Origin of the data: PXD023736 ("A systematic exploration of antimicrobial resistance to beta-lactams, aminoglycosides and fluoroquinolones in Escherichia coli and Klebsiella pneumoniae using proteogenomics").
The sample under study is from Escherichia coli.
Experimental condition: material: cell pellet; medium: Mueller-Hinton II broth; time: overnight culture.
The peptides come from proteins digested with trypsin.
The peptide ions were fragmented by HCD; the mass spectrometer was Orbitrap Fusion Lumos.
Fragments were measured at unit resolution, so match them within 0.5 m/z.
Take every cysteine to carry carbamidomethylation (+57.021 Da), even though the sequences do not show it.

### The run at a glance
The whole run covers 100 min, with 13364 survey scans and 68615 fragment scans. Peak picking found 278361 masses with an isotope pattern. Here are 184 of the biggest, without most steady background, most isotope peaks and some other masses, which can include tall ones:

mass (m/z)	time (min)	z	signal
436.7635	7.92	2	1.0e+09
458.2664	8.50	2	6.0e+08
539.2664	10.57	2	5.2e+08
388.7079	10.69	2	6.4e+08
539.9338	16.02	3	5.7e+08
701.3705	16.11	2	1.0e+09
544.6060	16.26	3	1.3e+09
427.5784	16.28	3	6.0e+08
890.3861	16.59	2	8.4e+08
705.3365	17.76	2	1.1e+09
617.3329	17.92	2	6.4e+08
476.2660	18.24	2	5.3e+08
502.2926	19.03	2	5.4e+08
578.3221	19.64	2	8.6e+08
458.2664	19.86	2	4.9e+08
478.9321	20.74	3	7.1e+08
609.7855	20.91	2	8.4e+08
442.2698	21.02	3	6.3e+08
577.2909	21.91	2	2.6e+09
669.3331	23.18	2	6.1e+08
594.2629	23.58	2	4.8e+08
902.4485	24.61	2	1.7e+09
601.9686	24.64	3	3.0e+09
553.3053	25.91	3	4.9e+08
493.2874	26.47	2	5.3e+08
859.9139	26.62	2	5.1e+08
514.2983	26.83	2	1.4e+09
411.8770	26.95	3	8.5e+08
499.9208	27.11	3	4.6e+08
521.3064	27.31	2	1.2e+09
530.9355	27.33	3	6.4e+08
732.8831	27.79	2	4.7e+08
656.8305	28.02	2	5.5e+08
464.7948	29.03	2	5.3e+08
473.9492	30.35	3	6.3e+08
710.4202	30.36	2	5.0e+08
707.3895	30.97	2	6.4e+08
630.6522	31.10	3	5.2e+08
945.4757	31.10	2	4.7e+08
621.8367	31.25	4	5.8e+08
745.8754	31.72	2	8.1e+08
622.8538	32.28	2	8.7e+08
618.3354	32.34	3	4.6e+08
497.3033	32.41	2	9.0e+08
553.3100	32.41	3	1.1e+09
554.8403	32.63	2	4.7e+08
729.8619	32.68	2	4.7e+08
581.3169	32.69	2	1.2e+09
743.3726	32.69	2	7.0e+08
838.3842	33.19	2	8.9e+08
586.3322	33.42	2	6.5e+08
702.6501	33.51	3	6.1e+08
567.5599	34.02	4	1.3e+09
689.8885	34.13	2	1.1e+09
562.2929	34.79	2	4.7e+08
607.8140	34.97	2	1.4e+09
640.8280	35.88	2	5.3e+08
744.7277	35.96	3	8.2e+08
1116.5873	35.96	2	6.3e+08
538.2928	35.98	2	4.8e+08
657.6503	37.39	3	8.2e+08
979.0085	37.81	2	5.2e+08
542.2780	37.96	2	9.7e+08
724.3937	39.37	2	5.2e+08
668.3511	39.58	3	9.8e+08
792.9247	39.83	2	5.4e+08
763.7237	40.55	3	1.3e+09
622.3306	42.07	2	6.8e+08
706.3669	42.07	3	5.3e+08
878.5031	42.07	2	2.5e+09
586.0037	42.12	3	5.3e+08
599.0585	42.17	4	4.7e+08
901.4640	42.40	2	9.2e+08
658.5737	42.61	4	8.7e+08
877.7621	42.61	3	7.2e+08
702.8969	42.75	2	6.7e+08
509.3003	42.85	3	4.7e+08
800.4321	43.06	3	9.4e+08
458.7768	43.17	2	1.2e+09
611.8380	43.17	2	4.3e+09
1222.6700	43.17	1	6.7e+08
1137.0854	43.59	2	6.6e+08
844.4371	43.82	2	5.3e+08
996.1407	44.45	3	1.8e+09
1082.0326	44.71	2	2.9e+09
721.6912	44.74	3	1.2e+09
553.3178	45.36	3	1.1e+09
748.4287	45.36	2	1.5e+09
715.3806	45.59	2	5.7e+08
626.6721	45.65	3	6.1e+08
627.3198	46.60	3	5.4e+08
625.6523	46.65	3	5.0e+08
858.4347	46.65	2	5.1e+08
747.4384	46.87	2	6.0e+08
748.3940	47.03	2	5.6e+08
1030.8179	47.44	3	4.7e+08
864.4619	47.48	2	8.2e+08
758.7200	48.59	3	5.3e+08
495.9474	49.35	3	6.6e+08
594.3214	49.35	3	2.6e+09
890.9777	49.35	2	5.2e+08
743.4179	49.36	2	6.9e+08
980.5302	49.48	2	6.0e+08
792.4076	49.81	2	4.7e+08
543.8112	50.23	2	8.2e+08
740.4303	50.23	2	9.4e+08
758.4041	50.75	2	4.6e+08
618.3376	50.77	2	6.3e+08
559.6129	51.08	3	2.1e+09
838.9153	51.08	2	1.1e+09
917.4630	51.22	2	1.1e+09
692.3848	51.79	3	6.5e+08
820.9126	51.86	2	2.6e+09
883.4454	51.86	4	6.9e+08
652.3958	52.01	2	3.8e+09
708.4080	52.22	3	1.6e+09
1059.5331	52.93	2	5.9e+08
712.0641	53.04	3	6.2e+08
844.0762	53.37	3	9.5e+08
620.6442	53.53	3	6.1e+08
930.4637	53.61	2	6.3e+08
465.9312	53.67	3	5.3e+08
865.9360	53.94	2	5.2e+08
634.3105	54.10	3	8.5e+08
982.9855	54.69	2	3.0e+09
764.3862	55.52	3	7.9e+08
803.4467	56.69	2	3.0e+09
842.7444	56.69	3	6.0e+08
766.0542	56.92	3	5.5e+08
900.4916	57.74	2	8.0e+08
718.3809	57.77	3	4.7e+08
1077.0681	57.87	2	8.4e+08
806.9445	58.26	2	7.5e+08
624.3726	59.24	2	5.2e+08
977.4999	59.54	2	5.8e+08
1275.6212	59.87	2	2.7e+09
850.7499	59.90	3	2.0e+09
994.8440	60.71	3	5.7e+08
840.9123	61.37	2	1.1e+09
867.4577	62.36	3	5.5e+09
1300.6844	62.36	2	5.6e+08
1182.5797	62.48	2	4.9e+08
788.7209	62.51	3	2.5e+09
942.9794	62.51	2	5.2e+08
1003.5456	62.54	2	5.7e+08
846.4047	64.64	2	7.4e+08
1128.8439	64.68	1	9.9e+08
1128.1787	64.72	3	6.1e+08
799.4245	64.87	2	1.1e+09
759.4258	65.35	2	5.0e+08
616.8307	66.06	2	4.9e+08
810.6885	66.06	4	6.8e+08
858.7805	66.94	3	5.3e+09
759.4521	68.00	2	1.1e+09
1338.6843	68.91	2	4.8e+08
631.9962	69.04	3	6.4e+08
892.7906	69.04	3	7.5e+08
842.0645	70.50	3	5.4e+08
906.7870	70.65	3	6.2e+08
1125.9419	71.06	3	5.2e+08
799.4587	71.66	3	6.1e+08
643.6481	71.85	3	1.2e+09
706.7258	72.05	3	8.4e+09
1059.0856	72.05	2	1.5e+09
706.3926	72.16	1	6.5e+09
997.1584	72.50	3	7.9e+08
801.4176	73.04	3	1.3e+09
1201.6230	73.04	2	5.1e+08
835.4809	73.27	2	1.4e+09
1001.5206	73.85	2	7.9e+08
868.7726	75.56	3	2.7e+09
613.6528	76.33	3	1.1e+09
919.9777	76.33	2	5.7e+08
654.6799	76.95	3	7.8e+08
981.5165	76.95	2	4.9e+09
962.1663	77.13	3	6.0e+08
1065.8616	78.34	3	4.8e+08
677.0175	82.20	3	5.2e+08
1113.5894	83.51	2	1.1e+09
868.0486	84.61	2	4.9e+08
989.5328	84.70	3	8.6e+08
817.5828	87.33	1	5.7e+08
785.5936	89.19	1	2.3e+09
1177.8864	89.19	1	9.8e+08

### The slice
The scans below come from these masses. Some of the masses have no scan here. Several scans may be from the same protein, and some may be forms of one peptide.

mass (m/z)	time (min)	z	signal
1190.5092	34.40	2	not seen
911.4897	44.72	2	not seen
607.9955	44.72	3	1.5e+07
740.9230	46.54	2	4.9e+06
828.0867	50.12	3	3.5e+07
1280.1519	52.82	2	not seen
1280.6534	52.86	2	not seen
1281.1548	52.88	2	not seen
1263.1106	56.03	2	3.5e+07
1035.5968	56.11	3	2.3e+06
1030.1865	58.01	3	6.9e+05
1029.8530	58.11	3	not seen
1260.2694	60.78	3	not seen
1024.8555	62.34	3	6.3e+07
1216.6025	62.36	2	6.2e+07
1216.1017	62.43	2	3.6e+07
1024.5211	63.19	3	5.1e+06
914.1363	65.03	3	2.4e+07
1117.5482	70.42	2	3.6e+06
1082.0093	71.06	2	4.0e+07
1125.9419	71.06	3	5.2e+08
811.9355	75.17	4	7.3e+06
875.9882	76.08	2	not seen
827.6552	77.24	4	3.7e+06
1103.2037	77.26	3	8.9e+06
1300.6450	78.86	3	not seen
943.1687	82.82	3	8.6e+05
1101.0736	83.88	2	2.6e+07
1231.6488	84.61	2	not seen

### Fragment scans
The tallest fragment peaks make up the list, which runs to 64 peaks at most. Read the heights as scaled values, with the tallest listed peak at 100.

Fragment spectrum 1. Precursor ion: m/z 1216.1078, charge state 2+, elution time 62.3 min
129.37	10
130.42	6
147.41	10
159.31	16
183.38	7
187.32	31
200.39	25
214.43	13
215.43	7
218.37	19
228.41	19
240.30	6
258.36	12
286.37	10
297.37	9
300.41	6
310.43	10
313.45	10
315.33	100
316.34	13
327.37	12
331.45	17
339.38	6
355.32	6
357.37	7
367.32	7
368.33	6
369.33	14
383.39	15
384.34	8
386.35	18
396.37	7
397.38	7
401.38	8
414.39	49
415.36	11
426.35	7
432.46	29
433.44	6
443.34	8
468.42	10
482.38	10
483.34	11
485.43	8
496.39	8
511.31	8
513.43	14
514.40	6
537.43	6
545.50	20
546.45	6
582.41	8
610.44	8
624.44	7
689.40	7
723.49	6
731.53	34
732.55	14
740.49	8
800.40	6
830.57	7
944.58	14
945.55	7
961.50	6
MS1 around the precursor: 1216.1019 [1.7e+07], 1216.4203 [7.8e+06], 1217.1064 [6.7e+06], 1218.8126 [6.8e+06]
Explained peaks: 147.41 y1 +K, 218.37 y2 +A, 331.45 y3 +L, 432.46 y4 +T, 545.50 y5 +L, 731.53 y6 +W, 830.57 y7 +V, 944.58 y8 +N, 187.32 b2 +GE, 315.33 b3 +Q, 414.39 b4 +V, 513.43 b5 +V, 740.49 b7 +NI, 200.39 y2-H2O, 313.45 y3-H2O, 297.37 b3-H2O, 396.37 b4-H2O, 397.38 b4-NH3, 496.39 b5-NH3, 610.44 b6-NH3, 723.49 b7-NH3, 386.35 a4, 485.43 a5, 415.36 b4 isotope, 433.44 y4 isotope, 514.40 b5 isotope, 546.45 y5 isotope, 732.55 y6 isotope, 945.55 y8 isotope
Leading candidate: GEQVVNIGSQDMNDNVWLTLAK
Confidence: good

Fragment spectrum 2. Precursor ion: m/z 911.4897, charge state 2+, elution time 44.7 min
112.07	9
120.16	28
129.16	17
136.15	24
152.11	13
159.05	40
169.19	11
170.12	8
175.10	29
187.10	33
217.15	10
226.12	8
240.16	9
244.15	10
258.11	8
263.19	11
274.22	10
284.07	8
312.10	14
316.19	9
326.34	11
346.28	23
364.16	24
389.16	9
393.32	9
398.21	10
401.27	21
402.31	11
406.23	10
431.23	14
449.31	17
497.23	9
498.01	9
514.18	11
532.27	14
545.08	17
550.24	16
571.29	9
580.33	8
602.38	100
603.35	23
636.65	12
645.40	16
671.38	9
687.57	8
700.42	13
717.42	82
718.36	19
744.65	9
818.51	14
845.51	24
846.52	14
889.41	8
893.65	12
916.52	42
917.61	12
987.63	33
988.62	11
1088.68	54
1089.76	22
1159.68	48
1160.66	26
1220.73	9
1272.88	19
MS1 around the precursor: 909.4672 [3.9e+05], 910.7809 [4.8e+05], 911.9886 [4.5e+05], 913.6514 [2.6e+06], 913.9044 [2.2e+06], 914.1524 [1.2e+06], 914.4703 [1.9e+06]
Explained peaks: 175.10 y1 +R, 274.22 y2 +V, 602.38 y6, 717.42 y7 +N[Deamidated], 845.51 y8 +K, 916.52 y9 +A, 987.63 y10 +A, 1088.68 y11 +T, 545.08 y11++, 1159.68 y12 +A, 580.33 y12++, 1272.88 y13 +L, 687.57 y14++ +T, 187.10 b2 +SV, 449.31 b4 +FD, 550.24 b5 +T, 1220.73 b12, 700.42 y7-NH3, 169.19 b2-H2O, 316.19 b3-H2O, 431.23 b4-H2O, 532.27 b5-H2O, 645.40 b6-H2O, 159.05 a2, 120.16 immonium F, 603.35 y6 isotope, 718.36 y7 isotope, 846.52 y8 isotope, 917.61 y9 isotope, 988.62 y10 isotope, 1089.76 y11 isotope, 1160.66 y12 isotope
Leading candidate: SVFDTLATAAKN[Deamidated]GTAVVR
Confidence: good

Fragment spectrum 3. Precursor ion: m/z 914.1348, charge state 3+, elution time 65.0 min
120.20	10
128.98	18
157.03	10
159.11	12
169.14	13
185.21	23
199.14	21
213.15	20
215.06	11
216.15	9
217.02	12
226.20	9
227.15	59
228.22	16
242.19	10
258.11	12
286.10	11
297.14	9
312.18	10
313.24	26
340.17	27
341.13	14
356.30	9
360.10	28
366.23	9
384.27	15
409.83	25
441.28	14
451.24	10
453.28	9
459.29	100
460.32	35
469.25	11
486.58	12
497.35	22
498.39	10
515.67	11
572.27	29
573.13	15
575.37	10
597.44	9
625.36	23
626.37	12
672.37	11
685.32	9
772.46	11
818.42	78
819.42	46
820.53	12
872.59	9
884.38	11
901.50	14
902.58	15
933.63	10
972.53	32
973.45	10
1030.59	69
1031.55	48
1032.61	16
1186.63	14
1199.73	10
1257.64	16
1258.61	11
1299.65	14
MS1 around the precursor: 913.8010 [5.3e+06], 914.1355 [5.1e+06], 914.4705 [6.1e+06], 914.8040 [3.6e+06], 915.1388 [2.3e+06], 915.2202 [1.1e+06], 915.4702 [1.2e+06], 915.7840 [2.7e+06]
Explained peaks: -
Leading candidate: unknown

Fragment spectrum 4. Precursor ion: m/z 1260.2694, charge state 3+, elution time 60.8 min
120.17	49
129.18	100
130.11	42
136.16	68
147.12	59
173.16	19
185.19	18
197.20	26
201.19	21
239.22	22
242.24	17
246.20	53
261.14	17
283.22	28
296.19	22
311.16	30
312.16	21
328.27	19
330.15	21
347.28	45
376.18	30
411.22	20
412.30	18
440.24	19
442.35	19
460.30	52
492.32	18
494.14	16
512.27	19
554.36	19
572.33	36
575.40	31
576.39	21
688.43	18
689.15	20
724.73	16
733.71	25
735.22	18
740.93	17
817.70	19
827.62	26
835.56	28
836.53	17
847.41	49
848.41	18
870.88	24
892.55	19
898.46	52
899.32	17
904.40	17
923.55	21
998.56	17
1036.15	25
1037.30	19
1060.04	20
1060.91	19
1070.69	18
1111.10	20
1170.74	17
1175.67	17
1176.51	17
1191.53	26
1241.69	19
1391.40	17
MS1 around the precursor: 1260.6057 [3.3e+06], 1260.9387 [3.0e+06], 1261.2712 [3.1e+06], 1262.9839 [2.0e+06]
Explained peaks: 147.12 y1 +K, 246.20 y2 +V, 347.28 y3 +T, 460.30 y4 +L, 575.40 y5 +D, 688.43 y6 +L, 835.56 y7 +F, 998.56 y8 +Y, 1170.74 y10 +TA, 1036.15 y18++, 724.73 y19+++ +T, 242.24 b2 +KI, 572.33 b5 +NTD, 847.41 b7 +CD, 1191.53 b10 +KTD, 923.55 b16++, 1060.04 b19++ +GTD, 740.93 b20+++ +T, 1176.51 b21++ +M, 827.62 b22+++ +E, 904.40 b24+++ +ET, 1391.40 b25++ +A, 129.18 y1-H2O, 442.35 y4-H2O, 440.24 b4-NH3, 554.36 b5-H2O, 328.27 a3, 120.17 immonium F, 136.16 immonium Y, 836.53 y7 isotope, 848.41 b7 isotope
Leading candidate: KINTDCDKTDGFVITHGTDTMEETAYFLDLTVK
Confidence: firm

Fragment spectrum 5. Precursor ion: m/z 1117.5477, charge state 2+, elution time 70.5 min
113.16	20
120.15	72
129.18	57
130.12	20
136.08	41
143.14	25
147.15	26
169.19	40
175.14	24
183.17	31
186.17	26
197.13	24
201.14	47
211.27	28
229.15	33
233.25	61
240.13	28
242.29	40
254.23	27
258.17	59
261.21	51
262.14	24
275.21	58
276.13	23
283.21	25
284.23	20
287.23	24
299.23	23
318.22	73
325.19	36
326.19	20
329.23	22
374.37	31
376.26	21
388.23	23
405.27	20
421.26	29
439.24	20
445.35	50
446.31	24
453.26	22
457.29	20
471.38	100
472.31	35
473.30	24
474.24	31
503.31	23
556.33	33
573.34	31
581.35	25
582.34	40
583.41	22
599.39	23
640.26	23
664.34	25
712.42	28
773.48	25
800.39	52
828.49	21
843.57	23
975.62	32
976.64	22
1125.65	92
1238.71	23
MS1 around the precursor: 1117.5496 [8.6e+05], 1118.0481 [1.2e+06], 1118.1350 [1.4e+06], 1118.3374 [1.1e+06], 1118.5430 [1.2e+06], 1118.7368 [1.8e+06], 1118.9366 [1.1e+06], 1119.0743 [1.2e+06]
Explained peaks: 147.15 y1 +K, 275.21 y2 +Q, 388.23 y3 +L, 445.35 y4 +G, 573.34 y5 +Q, 773.48 y7 +SI, 975.62 y9 +SD, 261.21 b2 +FL, 318.22 b3 +G, 129.18 y1-H2O, 233.25 a2, 136.08 immonium Y, 976.64 y9 isotope
Leading candidate: FLGLSGYCDFVSDSIQGLQK
Confidence: good

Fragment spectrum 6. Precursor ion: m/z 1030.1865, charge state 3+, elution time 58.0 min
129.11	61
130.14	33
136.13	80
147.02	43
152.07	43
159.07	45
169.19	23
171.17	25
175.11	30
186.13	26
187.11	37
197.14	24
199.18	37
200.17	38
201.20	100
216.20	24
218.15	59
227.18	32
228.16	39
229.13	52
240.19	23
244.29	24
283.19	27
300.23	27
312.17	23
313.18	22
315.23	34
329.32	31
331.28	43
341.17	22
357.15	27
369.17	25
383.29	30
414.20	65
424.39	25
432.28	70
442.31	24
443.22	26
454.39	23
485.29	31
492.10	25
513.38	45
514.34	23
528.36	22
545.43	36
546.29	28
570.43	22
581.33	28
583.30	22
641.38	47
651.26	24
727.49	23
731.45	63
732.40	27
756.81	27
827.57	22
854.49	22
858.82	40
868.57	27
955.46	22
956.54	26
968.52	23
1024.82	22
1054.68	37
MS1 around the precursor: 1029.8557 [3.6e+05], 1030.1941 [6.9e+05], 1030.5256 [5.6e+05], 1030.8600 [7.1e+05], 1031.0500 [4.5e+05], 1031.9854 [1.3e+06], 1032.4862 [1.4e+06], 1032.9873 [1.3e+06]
Explained peaks: 147.02 y1 +K, 218.15 y2 +A, 331.28 y3 +L, 432.28 y4 +T, 545.43 y5 +L, 731.45 y6 +W, 968.52 y17++, 229.13 b2 +DI, 300.23 b3 +A, 414.20 b4 +N, 513.38 b5 +V, 641.38 b6 +K, 955.46 b9 +GEQ, 1054.68 b10 +V, 129.11 y1-H2O, 200.17 y2-H2O, 201.20 a2, 159.07 immonium W, 732.40 y6 isotope
Leading candidate: DIANVKGEQVVNIGSQDM[Oxidation]NDDVWLTLAK
Confidence: tentative
Runners-up: DIANVKGEQVVNIGSQDM[Oxidation]NDNVWLTLAK via the M+1 peak (speculative)

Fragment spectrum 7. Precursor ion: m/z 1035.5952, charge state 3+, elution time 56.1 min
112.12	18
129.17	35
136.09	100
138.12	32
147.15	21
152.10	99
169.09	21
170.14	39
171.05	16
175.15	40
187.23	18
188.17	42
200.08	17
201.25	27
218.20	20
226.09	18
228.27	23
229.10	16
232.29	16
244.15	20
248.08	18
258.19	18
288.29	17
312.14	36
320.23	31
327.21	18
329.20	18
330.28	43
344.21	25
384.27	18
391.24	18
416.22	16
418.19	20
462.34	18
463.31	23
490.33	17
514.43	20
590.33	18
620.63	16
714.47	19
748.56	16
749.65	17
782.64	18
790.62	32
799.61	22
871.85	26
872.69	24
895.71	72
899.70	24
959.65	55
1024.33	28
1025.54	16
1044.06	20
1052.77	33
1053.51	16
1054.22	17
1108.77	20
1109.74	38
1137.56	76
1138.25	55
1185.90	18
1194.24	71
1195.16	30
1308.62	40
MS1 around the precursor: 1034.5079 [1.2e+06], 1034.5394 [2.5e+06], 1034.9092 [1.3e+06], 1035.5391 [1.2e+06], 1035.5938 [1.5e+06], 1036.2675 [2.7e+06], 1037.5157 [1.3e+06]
Explained peaks: 175.15 y1 +R, 288.29 y2 +I, 416.22 y4 +AG, 258.19 y5++ +V, 514.43 y10++, 790.62 y16++, 895.71 y18++ +PL, 959.65 y19++ +K, 1024.33 y20++ +E, 1052.77 y21++ +G, 1137.56 y23++ +GL, 1194.24 y24++ +L, 1308.62 y26++ +EV, 320.23 b3 +GVY, 391.24 b4 +A, 490.33 b5 +V, 327.21 y3-H2O, 129.17 a2, 462.34 a5, 136.09 immonium Y
Leading candidate: GVYAVEVLGLGEKPLPGVAN[Deamidated]IGTRPTVAGIR
Confidence: tentative

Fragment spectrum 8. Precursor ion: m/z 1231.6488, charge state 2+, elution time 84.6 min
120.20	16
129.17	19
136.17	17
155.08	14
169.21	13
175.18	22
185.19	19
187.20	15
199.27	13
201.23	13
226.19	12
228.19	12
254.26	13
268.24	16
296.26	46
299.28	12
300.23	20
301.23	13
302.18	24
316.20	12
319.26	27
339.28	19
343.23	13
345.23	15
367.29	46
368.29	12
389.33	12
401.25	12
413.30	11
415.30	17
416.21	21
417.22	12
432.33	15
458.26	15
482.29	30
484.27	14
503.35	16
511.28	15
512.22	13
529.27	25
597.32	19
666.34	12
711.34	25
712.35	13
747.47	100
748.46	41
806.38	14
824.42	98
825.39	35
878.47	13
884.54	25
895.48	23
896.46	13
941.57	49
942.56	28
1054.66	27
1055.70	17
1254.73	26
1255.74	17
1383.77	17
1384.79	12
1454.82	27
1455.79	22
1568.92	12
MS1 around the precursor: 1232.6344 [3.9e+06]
Explained peaks: 175.18 y1 +R, 319.26 y3 +SG, 432.33 y4 +I, 503.35 y5 +A, 747.47 y7 +PF, 884.54 y8 +H, 941.57 y9 +G, 1054.66 y10 +L, 1254.73 y12 +SL, 1383.77 y13 +E, 1454.82 y14 +A, 296.26 b3 +[Gln->pyro-Glu]-QAL, 367.29 b4 +A, 482.29 b5 +D, 597.32 b6 +D, 711.34 b7 +N, 824.42 b8 +L, 895.48 b9 +A, 302.18 y3-NH3, 415.30 y4-NH3, 806.38 b8-H2O, 878.47 b9-NH3, 155.08 a2, 268.24 a3, 339.28 a4, 120.20 immonium F, 368.29 b4 isotope, 712.35 b7 isotope, 748.46 y7 isotope, 825.39 b8 isotope, 896.46 b9 isotope, 942.56 y9 isotope, 1055.70 y10 isotope, 1255.74 y12 isotope, 1384.79 y13 isotope, 1455.79 y14 isotope
Leading candidate: [Gln->pyro-Glu]-QALADDNLALAESLLGHPFAISGR
Confidence: good

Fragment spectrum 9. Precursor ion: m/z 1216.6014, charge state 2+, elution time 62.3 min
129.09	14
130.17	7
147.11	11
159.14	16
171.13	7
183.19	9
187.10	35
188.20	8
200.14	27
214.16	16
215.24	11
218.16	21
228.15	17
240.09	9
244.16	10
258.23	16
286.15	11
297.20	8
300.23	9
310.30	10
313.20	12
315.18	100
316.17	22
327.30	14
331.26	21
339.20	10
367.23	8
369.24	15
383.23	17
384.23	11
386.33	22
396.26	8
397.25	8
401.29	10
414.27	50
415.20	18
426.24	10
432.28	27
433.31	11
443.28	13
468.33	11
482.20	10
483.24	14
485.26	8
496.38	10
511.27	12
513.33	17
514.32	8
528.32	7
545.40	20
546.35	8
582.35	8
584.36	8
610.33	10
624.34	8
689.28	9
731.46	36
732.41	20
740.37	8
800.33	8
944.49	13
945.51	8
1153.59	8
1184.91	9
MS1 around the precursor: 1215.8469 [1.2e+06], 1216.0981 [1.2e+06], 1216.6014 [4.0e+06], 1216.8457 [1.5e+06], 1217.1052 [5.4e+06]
Explained peaks: 147.11 y1 +K, 218.16 y2 +A, 331.26 y3 +L, 432.28 y4 +T, 545.40 y5 +L, 731.46 y6 +W, 944.49 y8 +NV, 187.10 b2 +GE, 315.18 b3 +Q, 414.27 b4 +V, 513.33 b5 +V, 740.37 b7 +NI, 129.09 y1-H2O, 200.14 y2-H2O, 313.20 y3-H2O, 528.32 y5-NH3, 297.20 b3-H2O, 396.26 b4-H2O, 610.33 b6-NH3, 485.26 a5, 415.20 b4 isotope, 546.35 y5 isotope, 732.41 y6 isotope, 945.51 y8 isotope
Leading candidate: GEQVVNIGSQDMNDNVWLTLAK via the M+1 peak
Confidence: fair
Runners-up: GEQVVNIGSQDMNDDVWLTLAK (speculative)

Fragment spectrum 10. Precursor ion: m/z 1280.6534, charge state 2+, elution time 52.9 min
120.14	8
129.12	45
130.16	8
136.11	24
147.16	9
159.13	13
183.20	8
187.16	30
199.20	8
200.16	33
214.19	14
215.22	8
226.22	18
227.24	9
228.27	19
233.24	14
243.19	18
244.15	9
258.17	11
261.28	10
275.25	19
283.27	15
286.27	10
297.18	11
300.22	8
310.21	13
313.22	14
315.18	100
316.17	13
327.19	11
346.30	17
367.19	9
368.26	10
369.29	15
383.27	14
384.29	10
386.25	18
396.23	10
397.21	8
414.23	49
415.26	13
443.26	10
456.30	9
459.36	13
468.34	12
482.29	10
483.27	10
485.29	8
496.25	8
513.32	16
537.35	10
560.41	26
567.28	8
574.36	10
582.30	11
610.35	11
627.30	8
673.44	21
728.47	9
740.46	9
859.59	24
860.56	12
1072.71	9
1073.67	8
Explained peaks: 147.16 y1 +K, 275.25 y2 +K, 346.30 y3 +A, 459.36 y4 +L, 560.41 y5 +T, 673.44 y6 +L, 859.59 y7 +W, 1072.71 y9 +NV, 187.16 b2 +GE, 315.18 b3 +Q, 414.23 b4 +V, 513.32 b5 +V, 627.30 b6 +N, 740.46 b7 +I, 129.12 y1-H2O, 297.18 b3-H2O, 396.23 b4-H2O, 496.25 b5-NH3, 610.35 b6-NH3, 386.25 a4, 485.29 a5, 415.26 b4 isotope, 860.56 y7 isotope
Leading candidate: GEQVVNIGSQDMNDNVWLTLAKK via the M+1 peak
Confidence: fair
Runners-up: GEQVVNIGSQDMNDDVWLTLAKK (speculative)

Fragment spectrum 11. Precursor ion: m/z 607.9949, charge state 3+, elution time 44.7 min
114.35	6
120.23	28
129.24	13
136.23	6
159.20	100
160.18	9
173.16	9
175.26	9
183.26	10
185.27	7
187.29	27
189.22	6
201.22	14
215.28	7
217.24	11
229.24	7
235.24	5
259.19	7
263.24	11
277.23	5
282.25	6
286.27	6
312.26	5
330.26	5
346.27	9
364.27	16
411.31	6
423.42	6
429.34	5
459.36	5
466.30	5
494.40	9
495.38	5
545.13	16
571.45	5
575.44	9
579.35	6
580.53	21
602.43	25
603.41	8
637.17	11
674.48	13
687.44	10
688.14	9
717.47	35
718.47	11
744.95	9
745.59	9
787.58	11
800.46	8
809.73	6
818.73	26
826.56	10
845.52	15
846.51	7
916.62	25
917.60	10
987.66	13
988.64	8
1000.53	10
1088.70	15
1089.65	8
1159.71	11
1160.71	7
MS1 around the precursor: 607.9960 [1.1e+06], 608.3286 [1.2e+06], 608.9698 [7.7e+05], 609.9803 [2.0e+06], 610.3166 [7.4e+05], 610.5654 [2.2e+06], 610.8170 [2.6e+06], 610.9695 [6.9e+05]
The same neutral mass as scan 2, at another charge and at about the same time. Shared peaks include scan 2's y8, y9, y10, y11, y11++, y12, y12++ and y14++.
Explained peaks: 175.26 y1 +R, 602.43 y6, 717.47 y7 +N[Deamidated], 845.52 y8 +K, 423.42 y8++, 916.62 y9 +A, 987.66 y10 +A, 494.40 y10++, 1088.70 y11 +T, 545.13 y11++, 1159.71 y12 +A, 580.53 y12++, 637.17 y13++ +L, 687.44 y14++ +T, 744.95 y15++ +D, 818.73 y16++ +F, 571.45 y12-H2O++, 159.20 a2, 187.29 y3++ or b2, 120.23 immonium F, 603.41 y6 isotope, 718.47 y7 isotope, 846.51 y8 isotope, 917.60 y9 isotope, 988.64 y10 isotope, 1089.65 y11 isotope, 1160.71 y12 isotope
Leading candidate: SVFDTLATAAKN[Deamidated]GTAVVR
Confidence: good

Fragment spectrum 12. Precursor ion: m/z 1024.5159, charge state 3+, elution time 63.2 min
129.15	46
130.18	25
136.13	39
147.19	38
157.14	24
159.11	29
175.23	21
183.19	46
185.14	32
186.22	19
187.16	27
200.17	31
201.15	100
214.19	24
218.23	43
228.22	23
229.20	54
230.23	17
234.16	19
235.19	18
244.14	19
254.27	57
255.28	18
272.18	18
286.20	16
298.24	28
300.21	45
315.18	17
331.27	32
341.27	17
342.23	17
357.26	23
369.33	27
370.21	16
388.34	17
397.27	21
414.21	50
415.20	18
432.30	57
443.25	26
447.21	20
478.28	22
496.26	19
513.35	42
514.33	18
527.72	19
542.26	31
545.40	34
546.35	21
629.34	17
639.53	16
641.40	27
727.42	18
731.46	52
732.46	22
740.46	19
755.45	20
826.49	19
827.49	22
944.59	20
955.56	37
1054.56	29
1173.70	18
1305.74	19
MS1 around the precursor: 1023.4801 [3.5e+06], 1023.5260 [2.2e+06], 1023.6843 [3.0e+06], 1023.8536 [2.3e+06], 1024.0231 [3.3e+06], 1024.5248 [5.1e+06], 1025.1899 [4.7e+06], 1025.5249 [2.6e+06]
Relative to scan 1, this peptide measures about 640.32 Da heavier. The peaks in common include that scan's y1, y2, y3, y4, y5, y6 and y8. Shifted by that mass: scan 1's b2 to 827.49 (b8 here), b3 to 955.56 (b9 here), b4 to 1054.56 (b10 here).
Explained peaks: 147.19 y1 +K, 218.23 y2 +A, 331.27 y3 +L, 432.30 y4 +T, 545.40 y5 +L, 731.46 y6 +W, 944.59 y8 +NV, 1173.70 y10 +ND, 229.20 b2 +DI, 300.21 b3 +A, 414.21 b4 +N, 513.35 b5 +V, 641.40 b6 +K, 827.49 b8 +GE, 955.56 b9 +Q, 478.28 b9++, 1054.56 b10 +V, 527.72 b10++, 129.15 y1-H2O, 200.17 y2-H2O, 397.27 b4-NH3, 496.26 b5-NH3, 201.15 a2, 272.18 a3, 159.11 immonium W, 415.20 b4 isotope, 514.33 b5 isotope, 732.46 y6 isotope
Leading candidate: DIANVKGEQVVNIGSQDMNDNVWLTLAK
Confidence: good

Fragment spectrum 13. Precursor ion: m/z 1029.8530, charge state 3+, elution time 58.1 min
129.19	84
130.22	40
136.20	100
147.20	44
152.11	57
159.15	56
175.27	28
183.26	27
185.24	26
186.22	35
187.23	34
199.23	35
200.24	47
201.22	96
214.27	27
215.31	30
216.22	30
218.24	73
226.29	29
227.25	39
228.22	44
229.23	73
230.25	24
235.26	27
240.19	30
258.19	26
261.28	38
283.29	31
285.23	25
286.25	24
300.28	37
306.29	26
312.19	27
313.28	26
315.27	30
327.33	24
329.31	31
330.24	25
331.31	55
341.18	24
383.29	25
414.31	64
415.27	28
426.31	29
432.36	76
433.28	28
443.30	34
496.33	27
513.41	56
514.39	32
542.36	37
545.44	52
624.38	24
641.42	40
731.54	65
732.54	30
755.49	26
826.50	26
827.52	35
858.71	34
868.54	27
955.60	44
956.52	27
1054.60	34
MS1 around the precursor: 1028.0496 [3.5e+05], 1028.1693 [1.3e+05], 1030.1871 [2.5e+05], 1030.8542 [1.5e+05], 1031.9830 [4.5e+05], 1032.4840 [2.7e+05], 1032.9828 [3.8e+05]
Relative to scan 12, this peptide measures about 16.01 Da heavier. The peaks in common include scan 12's b9, b10, y1, y2, y3, y4, y5 and y6.
Explained peaks: 147.20 y1 +K, 218.24 y2 +A, 331.31 y3 +L, 432.36 y4 +T, 545.44 y5 +L, 731.54 y6 +W, 229.23 b2 +DI, 300.28 b3 +A, 414.31 b4 +N, 513.41 b5 +V, 641.42 b6 +K, 827.52 b8 +GE, 955.60 b9 +Q, 1054.60 b10 +V, 129.19 y1-H2O, 200.24 y2-H2O, 496.33 b5-NH3, 624.38 b6-NH3, 201.22 a2, 159.15 immonium W, 433.28 y4 isotope, 732.54 y6 isotope, 956.52 b9 isotope
Leading candidate: DIANVKGEQVVNIGSQDM[Oxidation]NDNVWLTLAK
Confidence: firm

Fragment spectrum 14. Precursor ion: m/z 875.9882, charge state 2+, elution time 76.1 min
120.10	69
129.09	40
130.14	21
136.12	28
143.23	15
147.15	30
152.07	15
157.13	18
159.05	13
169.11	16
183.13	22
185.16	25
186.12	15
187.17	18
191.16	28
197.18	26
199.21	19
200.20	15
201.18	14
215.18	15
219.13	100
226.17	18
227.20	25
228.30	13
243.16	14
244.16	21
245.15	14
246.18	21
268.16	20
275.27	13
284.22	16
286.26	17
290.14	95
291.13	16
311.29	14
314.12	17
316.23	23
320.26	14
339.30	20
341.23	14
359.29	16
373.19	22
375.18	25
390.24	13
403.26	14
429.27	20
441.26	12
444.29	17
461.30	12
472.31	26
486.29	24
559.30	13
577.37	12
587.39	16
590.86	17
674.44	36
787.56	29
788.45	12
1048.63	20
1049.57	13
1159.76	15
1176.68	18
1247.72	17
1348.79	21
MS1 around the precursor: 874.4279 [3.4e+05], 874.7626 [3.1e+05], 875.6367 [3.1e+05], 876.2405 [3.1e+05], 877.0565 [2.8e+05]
Explained peaks: 147.15 y1 +K, 246.18 y2 +V, 359.29 y3 +L, 472.31 y4 +L, 587.39 y5 +D, 674.44 y6 +S, 787.56 y7 +I, 1048.63 y9 +NF, 1176.68 y10 +Q, 1247.72 y11 +A, 1348.79 y12 +T, 219.13 b2 +FA, 290.14 b3 +A, 403.26 b4 +L, 129.09 y1-H2O, 341.23 y3-H2O, 486.29 b5-H2O, 191.16 a2, 375.18 a4, 788.45 y7 isotope, 1049.57 y9 isotope
Leading candidate: FAALTAQNFISDLLVK
Confidence: firm

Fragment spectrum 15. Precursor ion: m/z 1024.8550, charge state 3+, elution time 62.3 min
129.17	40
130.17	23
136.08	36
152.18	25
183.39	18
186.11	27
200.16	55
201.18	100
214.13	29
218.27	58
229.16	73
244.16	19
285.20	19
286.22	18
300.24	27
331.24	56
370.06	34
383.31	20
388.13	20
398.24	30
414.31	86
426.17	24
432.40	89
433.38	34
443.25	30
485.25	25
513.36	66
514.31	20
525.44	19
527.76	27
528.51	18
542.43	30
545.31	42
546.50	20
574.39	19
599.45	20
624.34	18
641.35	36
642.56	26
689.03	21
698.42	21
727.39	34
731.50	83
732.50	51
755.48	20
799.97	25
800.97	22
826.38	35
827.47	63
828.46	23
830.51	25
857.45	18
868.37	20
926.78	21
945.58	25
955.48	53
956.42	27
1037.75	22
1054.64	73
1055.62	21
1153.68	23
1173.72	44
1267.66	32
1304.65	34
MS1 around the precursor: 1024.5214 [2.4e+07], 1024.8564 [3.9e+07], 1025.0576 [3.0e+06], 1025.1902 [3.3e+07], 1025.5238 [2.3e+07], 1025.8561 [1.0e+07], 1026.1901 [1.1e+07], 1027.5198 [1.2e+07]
Explained peaks: 218.27 y2 +AK, 331.24 y3 +L, 432.40 y4 +T, 545.31 y5 +L, 731.50 y6 +W, 830.51 y7 +V, 1173.72 y10 +NDN, 1304.65 y11 +M, 229.16 b2 +DI, 300.24 b3 +A, 513.36 b5 +NV, 641.35 b6 +K, 698.42 b7 +G, 827.47 b8 +E, 955.48 b9 +Q, 1054.64 b10 +V, 527.76 b10++, 1153.68 b11 +V, 1267.66 b12 +N, 129.17 y1-H2O, 200.16 y2-H2O, 624.34 b6-NH3, 201.18 a2, 485.25 a5, 414.31 b4 or b8++, 433.38 y4 isotope, 514.31 b5 isotope, 546.50 y5 isotope, 732.50 y6 isotope, 828.46 b8 isotope, 956.42 b9 isotope, 1055.62 b10 isotope
Leading candidate: DIANVKGEQVVNIGSQDMNDNVWLTLAK via the M+1 peak
Confidence: fair
Runners-up: DIANVKGEQVVNIGSQDMNDDVWLTLAK (speculative)

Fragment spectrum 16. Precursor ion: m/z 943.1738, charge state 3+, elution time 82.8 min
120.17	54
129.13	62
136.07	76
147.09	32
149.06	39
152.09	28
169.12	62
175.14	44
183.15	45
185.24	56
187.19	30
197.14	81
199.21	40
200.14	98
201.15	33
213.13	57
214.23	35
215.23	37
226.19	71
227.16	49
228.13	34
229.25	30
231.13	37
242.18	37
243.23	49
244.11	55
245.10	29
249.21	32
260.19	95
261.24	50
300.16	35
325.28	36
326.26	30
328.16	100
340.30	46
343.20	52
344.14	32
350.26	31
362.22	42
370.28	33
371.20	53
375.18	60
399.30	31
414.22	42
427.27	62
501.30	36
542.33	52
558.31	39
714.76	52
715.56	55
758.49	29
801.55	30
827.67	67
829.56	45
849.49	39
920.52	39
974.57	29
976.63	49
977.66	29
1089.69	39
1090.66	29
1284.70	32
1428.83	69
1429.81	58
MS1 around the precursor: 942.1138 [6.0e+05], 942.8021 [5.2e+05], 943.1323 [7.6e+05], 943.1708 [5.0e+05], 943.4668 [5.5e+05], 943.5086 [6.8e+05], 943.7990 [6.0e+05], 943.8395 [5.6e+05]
Explained peaks: 175.14 y1 +R, 343.20 y3 +PA, 414.22 y4 +A, 542.33 y5 +K, 758.49 y7 +TD, 829.56 y8 +A, 976.63 y9 +F, 1089.69 y10 +L, 1428.83 y13 +PLE, 714.76 y13++, 827.67 y15++ +PQ, 200.14 a2, 325.28 b3 or y3-H2O, 120.17 immonium F, 977.66 y9 isotope, 1090.66 y10 isotope, 1429.81 y13 isotope
Leading candidate: NLPVMVMLFEPQPLELFATDKAPAR
Confidence: good

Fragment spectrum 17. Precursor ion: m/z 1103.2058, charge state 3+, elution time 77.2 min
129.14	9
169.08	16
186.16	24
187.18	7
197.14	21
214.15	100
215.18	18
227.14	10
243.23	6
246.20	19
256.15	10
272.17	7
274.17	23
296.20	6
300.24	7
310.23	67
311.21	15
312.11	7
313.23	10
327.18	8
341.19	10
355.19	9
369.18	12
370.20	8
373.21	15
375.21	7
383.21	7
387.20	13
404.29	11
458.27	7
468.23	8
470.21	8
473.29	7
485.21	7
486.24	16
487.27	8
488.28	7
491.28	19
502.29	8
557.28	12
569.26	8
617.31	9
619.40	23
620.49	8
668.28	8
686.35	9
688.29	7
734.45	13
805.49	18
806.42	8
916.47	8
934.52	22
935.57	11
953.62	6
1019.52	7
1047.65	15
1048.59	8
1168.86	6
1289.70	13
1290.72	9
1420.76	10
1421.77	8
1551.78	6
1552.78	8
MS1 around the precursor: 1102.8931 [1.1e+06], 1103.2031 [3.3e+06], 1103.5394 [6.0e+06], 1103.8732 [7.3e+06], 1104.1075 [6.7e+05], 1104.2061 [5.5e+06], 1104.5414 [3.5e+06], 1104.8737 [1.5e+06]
Explained peaks: 246.20 y2 +VK, 404.29 y4 +GT, 491.28 y5 +S, 619.40 y6 +K, 310.23 y6++, 734.45 y7 +D, 805.49 y8 +A, 934.52 y9 +E, 1047.65 y10 +I, 1289.70 y12 +NQ, 1420.76 y13 +M, 1551.78 y14 +M, 953.62 y15++ +K[Biotin], 1168.86 y19++, 214.15 b2 +VN, 313.23 b3 +V, 485.21 b5 +GD, 243.23 b5++, 129.14 y1-H2O, 387.20 y4-NH3, 473.29 y5-H2O, 916.47 y9-H2O, 197.14 b2-NH3, 296.20 b3-NH3, 569.26 b6-NH3, 186.16 a2, 468.23 b5-NH3 or y9++, 620.49 y6 isotope, 806.42 y8 isotope, 935.57 y9 isotope, 1048.59 y10 isotope, 1290.72 y12 isotope, 1421.77 y13 isotope
Leading candidate: VNVGDTLCIVEAMK[Biotin]MMNQIEADKSGTVK
Confidence: good

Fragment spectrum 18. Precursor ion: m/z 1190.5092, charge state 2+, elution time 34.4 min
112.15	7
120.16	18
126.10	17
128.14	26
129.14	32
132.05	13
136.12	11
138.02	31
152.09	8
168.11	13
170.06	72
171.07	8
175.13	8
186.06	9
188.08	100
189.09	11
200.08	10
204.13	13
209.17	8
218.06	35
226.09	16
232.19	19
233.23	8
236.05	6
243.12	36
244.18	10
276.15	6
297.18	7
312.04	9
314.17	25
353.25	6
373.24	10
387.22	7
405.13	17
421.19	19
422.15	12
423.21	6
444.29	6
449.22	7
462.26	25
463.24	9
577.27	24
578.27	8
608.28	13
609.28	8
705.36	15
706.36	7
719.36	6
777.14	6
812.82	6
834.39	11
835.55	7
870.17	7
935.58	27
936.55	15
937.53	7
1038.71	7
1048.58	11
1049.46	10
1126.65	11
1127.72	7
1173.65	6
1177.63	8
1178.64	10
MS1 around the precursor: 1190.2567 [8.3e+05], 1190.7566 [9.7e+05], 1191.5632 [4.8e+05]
Explained peaks: -
Leading candidate: no confident match

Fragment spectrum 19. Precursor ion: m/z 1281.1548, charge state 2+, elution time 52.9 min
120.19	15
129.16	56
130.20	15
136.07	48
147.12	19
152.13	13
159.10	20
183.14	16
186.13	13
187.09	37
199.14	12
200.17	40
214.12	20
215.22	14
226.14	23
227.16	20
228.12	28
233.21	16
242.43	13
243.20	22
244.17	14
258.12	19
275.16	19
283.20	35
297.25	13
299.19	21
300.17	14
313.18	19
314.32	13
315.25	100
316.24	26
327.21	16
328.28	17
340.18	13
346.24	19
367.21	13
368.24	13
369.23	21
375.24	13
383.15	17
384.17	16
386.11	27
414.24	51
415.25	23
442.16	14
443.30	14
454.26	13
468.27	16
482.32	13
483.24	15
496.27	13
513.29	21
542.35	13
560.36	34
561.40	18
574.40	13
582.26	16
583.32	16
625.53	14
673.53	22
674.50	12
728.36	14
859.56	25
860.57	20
Explained peaks: 147.12 y1 +K, 275.16 y2 +K, 346.24 y3 +A, 560.36 y5 +TL, 673.53 y6 +L, 859.56 y7 +W, 187.09 b2 +GE, 315.25 b3 +Q, 414.24 b4 +V, 513.29 b5 +V, 129.16 y1-H2O, 328.28 y3-H2O, 542.35 y5-H2O, 496.27 b5-NH3, 674.50 y6 isotope
Leading candidate: GEQVVNIGSQDMNDNVWLTLAKK via the M+2 peak
Confidence: good

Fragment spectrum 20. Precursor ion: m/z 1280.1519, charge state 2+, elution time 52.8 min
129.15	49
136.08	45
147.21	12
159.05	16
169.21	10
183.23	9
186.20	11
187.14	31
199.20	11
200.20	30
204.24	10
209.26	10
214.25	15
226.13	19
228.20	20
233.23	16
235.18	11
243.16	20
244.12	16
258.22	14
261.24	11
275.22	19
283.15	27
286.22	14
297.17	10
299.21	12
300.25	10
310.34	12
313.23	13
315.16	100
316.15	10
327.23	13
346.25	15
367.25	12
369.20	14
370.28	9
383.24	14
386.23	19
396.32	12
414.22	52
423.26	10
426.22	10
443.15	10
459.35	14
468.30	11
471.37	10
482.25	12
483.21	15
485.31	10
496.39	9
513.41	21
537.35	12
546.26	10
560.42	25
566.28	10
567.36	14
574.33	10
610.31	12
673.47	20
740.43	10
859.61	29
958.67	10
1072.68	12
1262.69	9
Against scan 1, this peptide measures about 128.09 Da heavier. Shared peaks include that scan's b2, b3, b4, b5, b7 and y1. Shifted by that mass: scan 1's y2 to 346.25 (y3 here), y3 to 459.35 (y4 here), y4 to 560.42 (y5 here), y5 to 673.47 (y6 here), y6 to 859.61 (y7 here).
Explained peaks: 147.21 y1 +K, 275.22 y2 +K, 346.25 y3 +A, 459.35 y4 +L, 560.42 y5 +T, 673.47 y6 +L, 859.61 y7 +W, 958.67 y8 +V, 1072.68 y9 +N, 187.14 b2 +GE, 315.16 b3 +Q, 414.22 b4 +V, 513.41 b5 +V, 740.43 b7 +NI, 129.15 y1-H2O, 258.22 y2-NH3, 297.17 b3-H2O, 610.31 b6-NH3, 386.23 a4, 485.31 a5
Leading candidate: GEQVVNIGSQDMNDNVWLTLAKK
Confidence: firm

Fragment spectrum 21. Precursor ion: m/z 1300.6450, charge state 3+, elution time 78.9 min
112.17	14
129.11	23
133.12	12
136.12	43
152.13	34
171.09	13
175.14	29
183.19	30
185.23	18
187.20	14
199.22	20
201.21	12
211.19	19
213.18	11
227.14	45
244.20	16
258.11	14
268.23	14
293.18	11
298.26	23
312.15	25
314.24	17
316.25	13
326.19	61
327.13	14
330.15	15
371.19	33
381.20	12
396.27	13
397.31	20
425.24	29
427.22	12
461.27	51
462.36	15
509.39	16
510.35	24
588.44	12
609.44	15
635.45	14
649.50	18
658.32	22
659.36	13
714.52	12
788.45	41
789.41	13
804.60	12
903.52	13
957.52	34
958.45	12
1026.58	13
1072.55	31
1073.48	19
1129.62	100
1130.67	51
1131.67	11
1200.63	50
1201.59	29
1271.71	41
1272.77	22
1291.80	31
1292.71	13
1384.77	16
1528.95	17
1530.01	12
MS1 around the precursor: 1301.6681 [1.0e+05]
Explained peaks: -
Leading candidate: no peptide assigned

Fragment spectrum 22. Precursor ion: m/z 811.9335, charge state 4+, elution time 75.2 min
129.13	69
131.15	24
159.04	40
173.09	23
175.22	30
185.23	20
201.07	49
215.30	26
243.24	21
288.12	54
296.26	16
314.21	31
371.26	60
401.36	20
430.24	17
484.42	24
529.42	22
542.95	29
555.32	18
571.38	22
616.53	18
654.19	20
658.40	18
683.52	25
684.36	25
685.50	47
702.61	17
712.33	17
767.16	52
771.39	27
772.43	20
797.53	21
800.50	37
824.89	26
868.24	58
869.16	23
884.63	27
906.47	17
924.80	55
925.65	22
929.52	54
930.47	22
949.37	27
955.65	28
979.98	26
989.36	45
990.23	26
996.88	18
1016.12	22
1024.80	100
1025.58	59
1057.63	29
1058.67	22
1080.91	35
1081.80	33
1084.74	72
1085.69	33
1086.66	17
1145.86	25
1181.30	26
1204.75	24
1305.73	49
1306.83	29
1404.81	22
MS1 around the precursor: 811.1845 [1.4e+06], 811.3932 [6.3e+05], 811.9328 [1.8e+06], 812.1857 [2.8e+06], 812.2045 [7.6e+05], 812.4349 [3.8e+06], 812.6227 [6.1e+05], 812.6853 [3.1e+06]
Explained peaks: -
Leading candidate: unidentified

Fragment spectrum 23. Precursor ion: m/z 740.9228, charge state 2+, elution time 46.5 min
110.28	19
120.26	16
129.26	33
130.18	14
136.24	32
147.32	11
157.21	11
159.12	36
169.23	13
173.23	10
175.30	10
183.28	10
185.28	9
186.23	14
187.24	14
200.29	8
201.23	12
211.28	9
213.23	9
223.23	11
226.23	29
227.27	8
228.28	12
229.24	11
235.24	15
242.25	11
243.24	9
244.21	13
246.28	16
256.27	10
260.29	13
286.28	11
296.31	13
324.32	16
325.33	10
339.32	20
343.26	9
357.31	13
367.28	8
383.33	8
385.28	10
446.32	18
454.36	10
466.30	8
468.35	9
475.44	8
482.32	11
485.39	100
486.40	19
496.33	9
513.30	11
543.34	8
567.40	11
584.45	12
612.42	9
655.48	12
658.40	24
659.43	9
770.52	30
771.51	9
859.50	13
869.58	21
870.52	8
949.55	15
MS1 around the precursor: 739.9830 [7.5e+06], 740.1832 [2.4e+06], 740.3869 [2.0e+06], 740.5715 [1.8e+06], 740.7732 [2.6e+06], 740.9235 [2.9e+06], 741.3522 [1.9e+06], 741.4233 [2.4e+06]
Explained peaks: 147.32 y1 +K, 260.29 y2 +L, 485.39 y4 +PQ, 584.45 y5 +V, 655.48 y6 +A, 770.52 y7 +N[Deamidated], 869.58 y8 +V, 157.21 b2 +VG, 256.27 b3 +V, 385.28 b4 +E, 612.42 b6 +NL, 242.25 y2-H2O, 468.35 y4-NH3, 567.40 y5-NH3, 367.28 b4-H2O, 482.32 b5-NH3, 129.26 a2, 228.28 a3, 357.31 a4, 486.40 y4 isotope, 771.51 y7 isotope, 870.52 y8 isotope
Leading candidate: VGVENLVN[Deamidated]AVPQLK
Confidence: firm

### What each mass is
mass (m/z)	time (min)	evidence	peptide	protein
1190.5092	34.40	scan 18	unlabelled	-
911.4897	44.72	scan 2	SVFDTLATAAKN[Deamidated]GTAVVR	a variant or close relative of ansB
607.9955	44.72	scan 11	SVFDTLATAAKN[Deamidated]GTAVVR	a variant or close relative of ansB
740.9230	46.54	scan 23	VGVENLVN[Deamidated]AVPQLK	ansB
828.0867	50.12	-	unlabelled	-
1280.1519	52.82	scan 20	GEQVVNIGSQDMNDNVWLTLAKK	ansB
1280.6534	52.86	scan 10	GEQVVNIGSQDMNDNVWLTLAKK via the M+1 peak (uncertain)	ansB, if the peptide is right
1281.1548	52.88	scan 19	GEQVVNIGSQDMNDNVWLTLAKK via the M+2 peak	ansB
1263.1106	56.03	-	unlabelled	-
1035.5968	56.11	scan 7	GVYAVEVLGLGEKPLPGVAN[Deamidated]IGTRPTVAGIR (uncertain)	ribF, if the peptide is right
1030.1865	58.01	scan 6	DIANVKGEQVVNIGSQDM[Oxidation]NDDVWLTLAK (uncertain)	ansB (or a close relative), if the peptide is right
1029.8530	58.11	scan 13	DIANVKGEQVVNIGSQDM[Oxidation]NDNVWLTLAK	ansB
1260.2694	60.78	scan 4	KINTDCDKTDGFVITHGTDTMEETAYFLDLTVK	ansB
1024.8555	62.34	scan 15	DIANVKGEQVVNIGSQDMNDNVWLTLAK via the M+1 peak (uncertain)	ansB, if the peptide is right
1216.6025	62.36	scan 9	GEQVVNIGSQDMNDNVWLTLAK via the M+1 peak (uncertain)	ansB, if the peptide is right
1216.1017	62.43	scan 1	GEQVVNIGSQDMNDNVWLTLAK	ansB
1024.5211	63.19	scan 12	DIANVKGEQVVNIGSQDMNDNVWLTLAK	ansB
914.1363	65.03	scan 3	unlabelled	-
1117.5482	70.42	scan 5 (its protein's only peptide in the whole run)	FLGLSGYCDFVSDSIQGLQK	DNA repair protein (A0A9Q6Z682) (rests on one peptide)
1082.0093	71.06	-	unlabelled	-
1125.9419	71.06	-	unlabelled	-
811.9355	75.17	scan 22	unlabelled	-
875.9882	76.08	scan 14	FAALTAQNFISDLLVK	ribF
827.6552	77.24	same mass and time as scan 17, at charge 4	VNVGDTLCIVEAMK[Biotin]MMNQIEADKSGTVK	accB
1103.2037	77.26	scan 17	VNVGDTLCIVEAMK[Biotin]MMNQIEADKSGTVK	accB
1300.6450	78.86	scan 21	unlabelled	-
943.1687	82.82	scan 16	NLPVMVMLFEPQPLELFATDKAPAR	ribF
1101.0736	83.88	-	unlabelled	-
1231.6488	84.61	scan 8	[Gln->pyro-Glu]-QALADDNLALAESLLGHPFAISGR	ribF

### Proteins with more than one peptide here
- Scans 1, 2, 4, 11, 12, 13, 19, 20 and 23: 6 peptides of L-asparaginase 2 (ansB, P00805) or of its close relatives. Scans 6, 9, 10 and 15 may belong here too.
- Scans 8, 14 and 16: 3 peptides of Bifunctional riboflavin kinase/FMN adenylyltransferase (ribF, P0AG42). These scans cover residues 47-71, 99-114 and 171-194 of its 313 residues. Scan 7 may belong here too.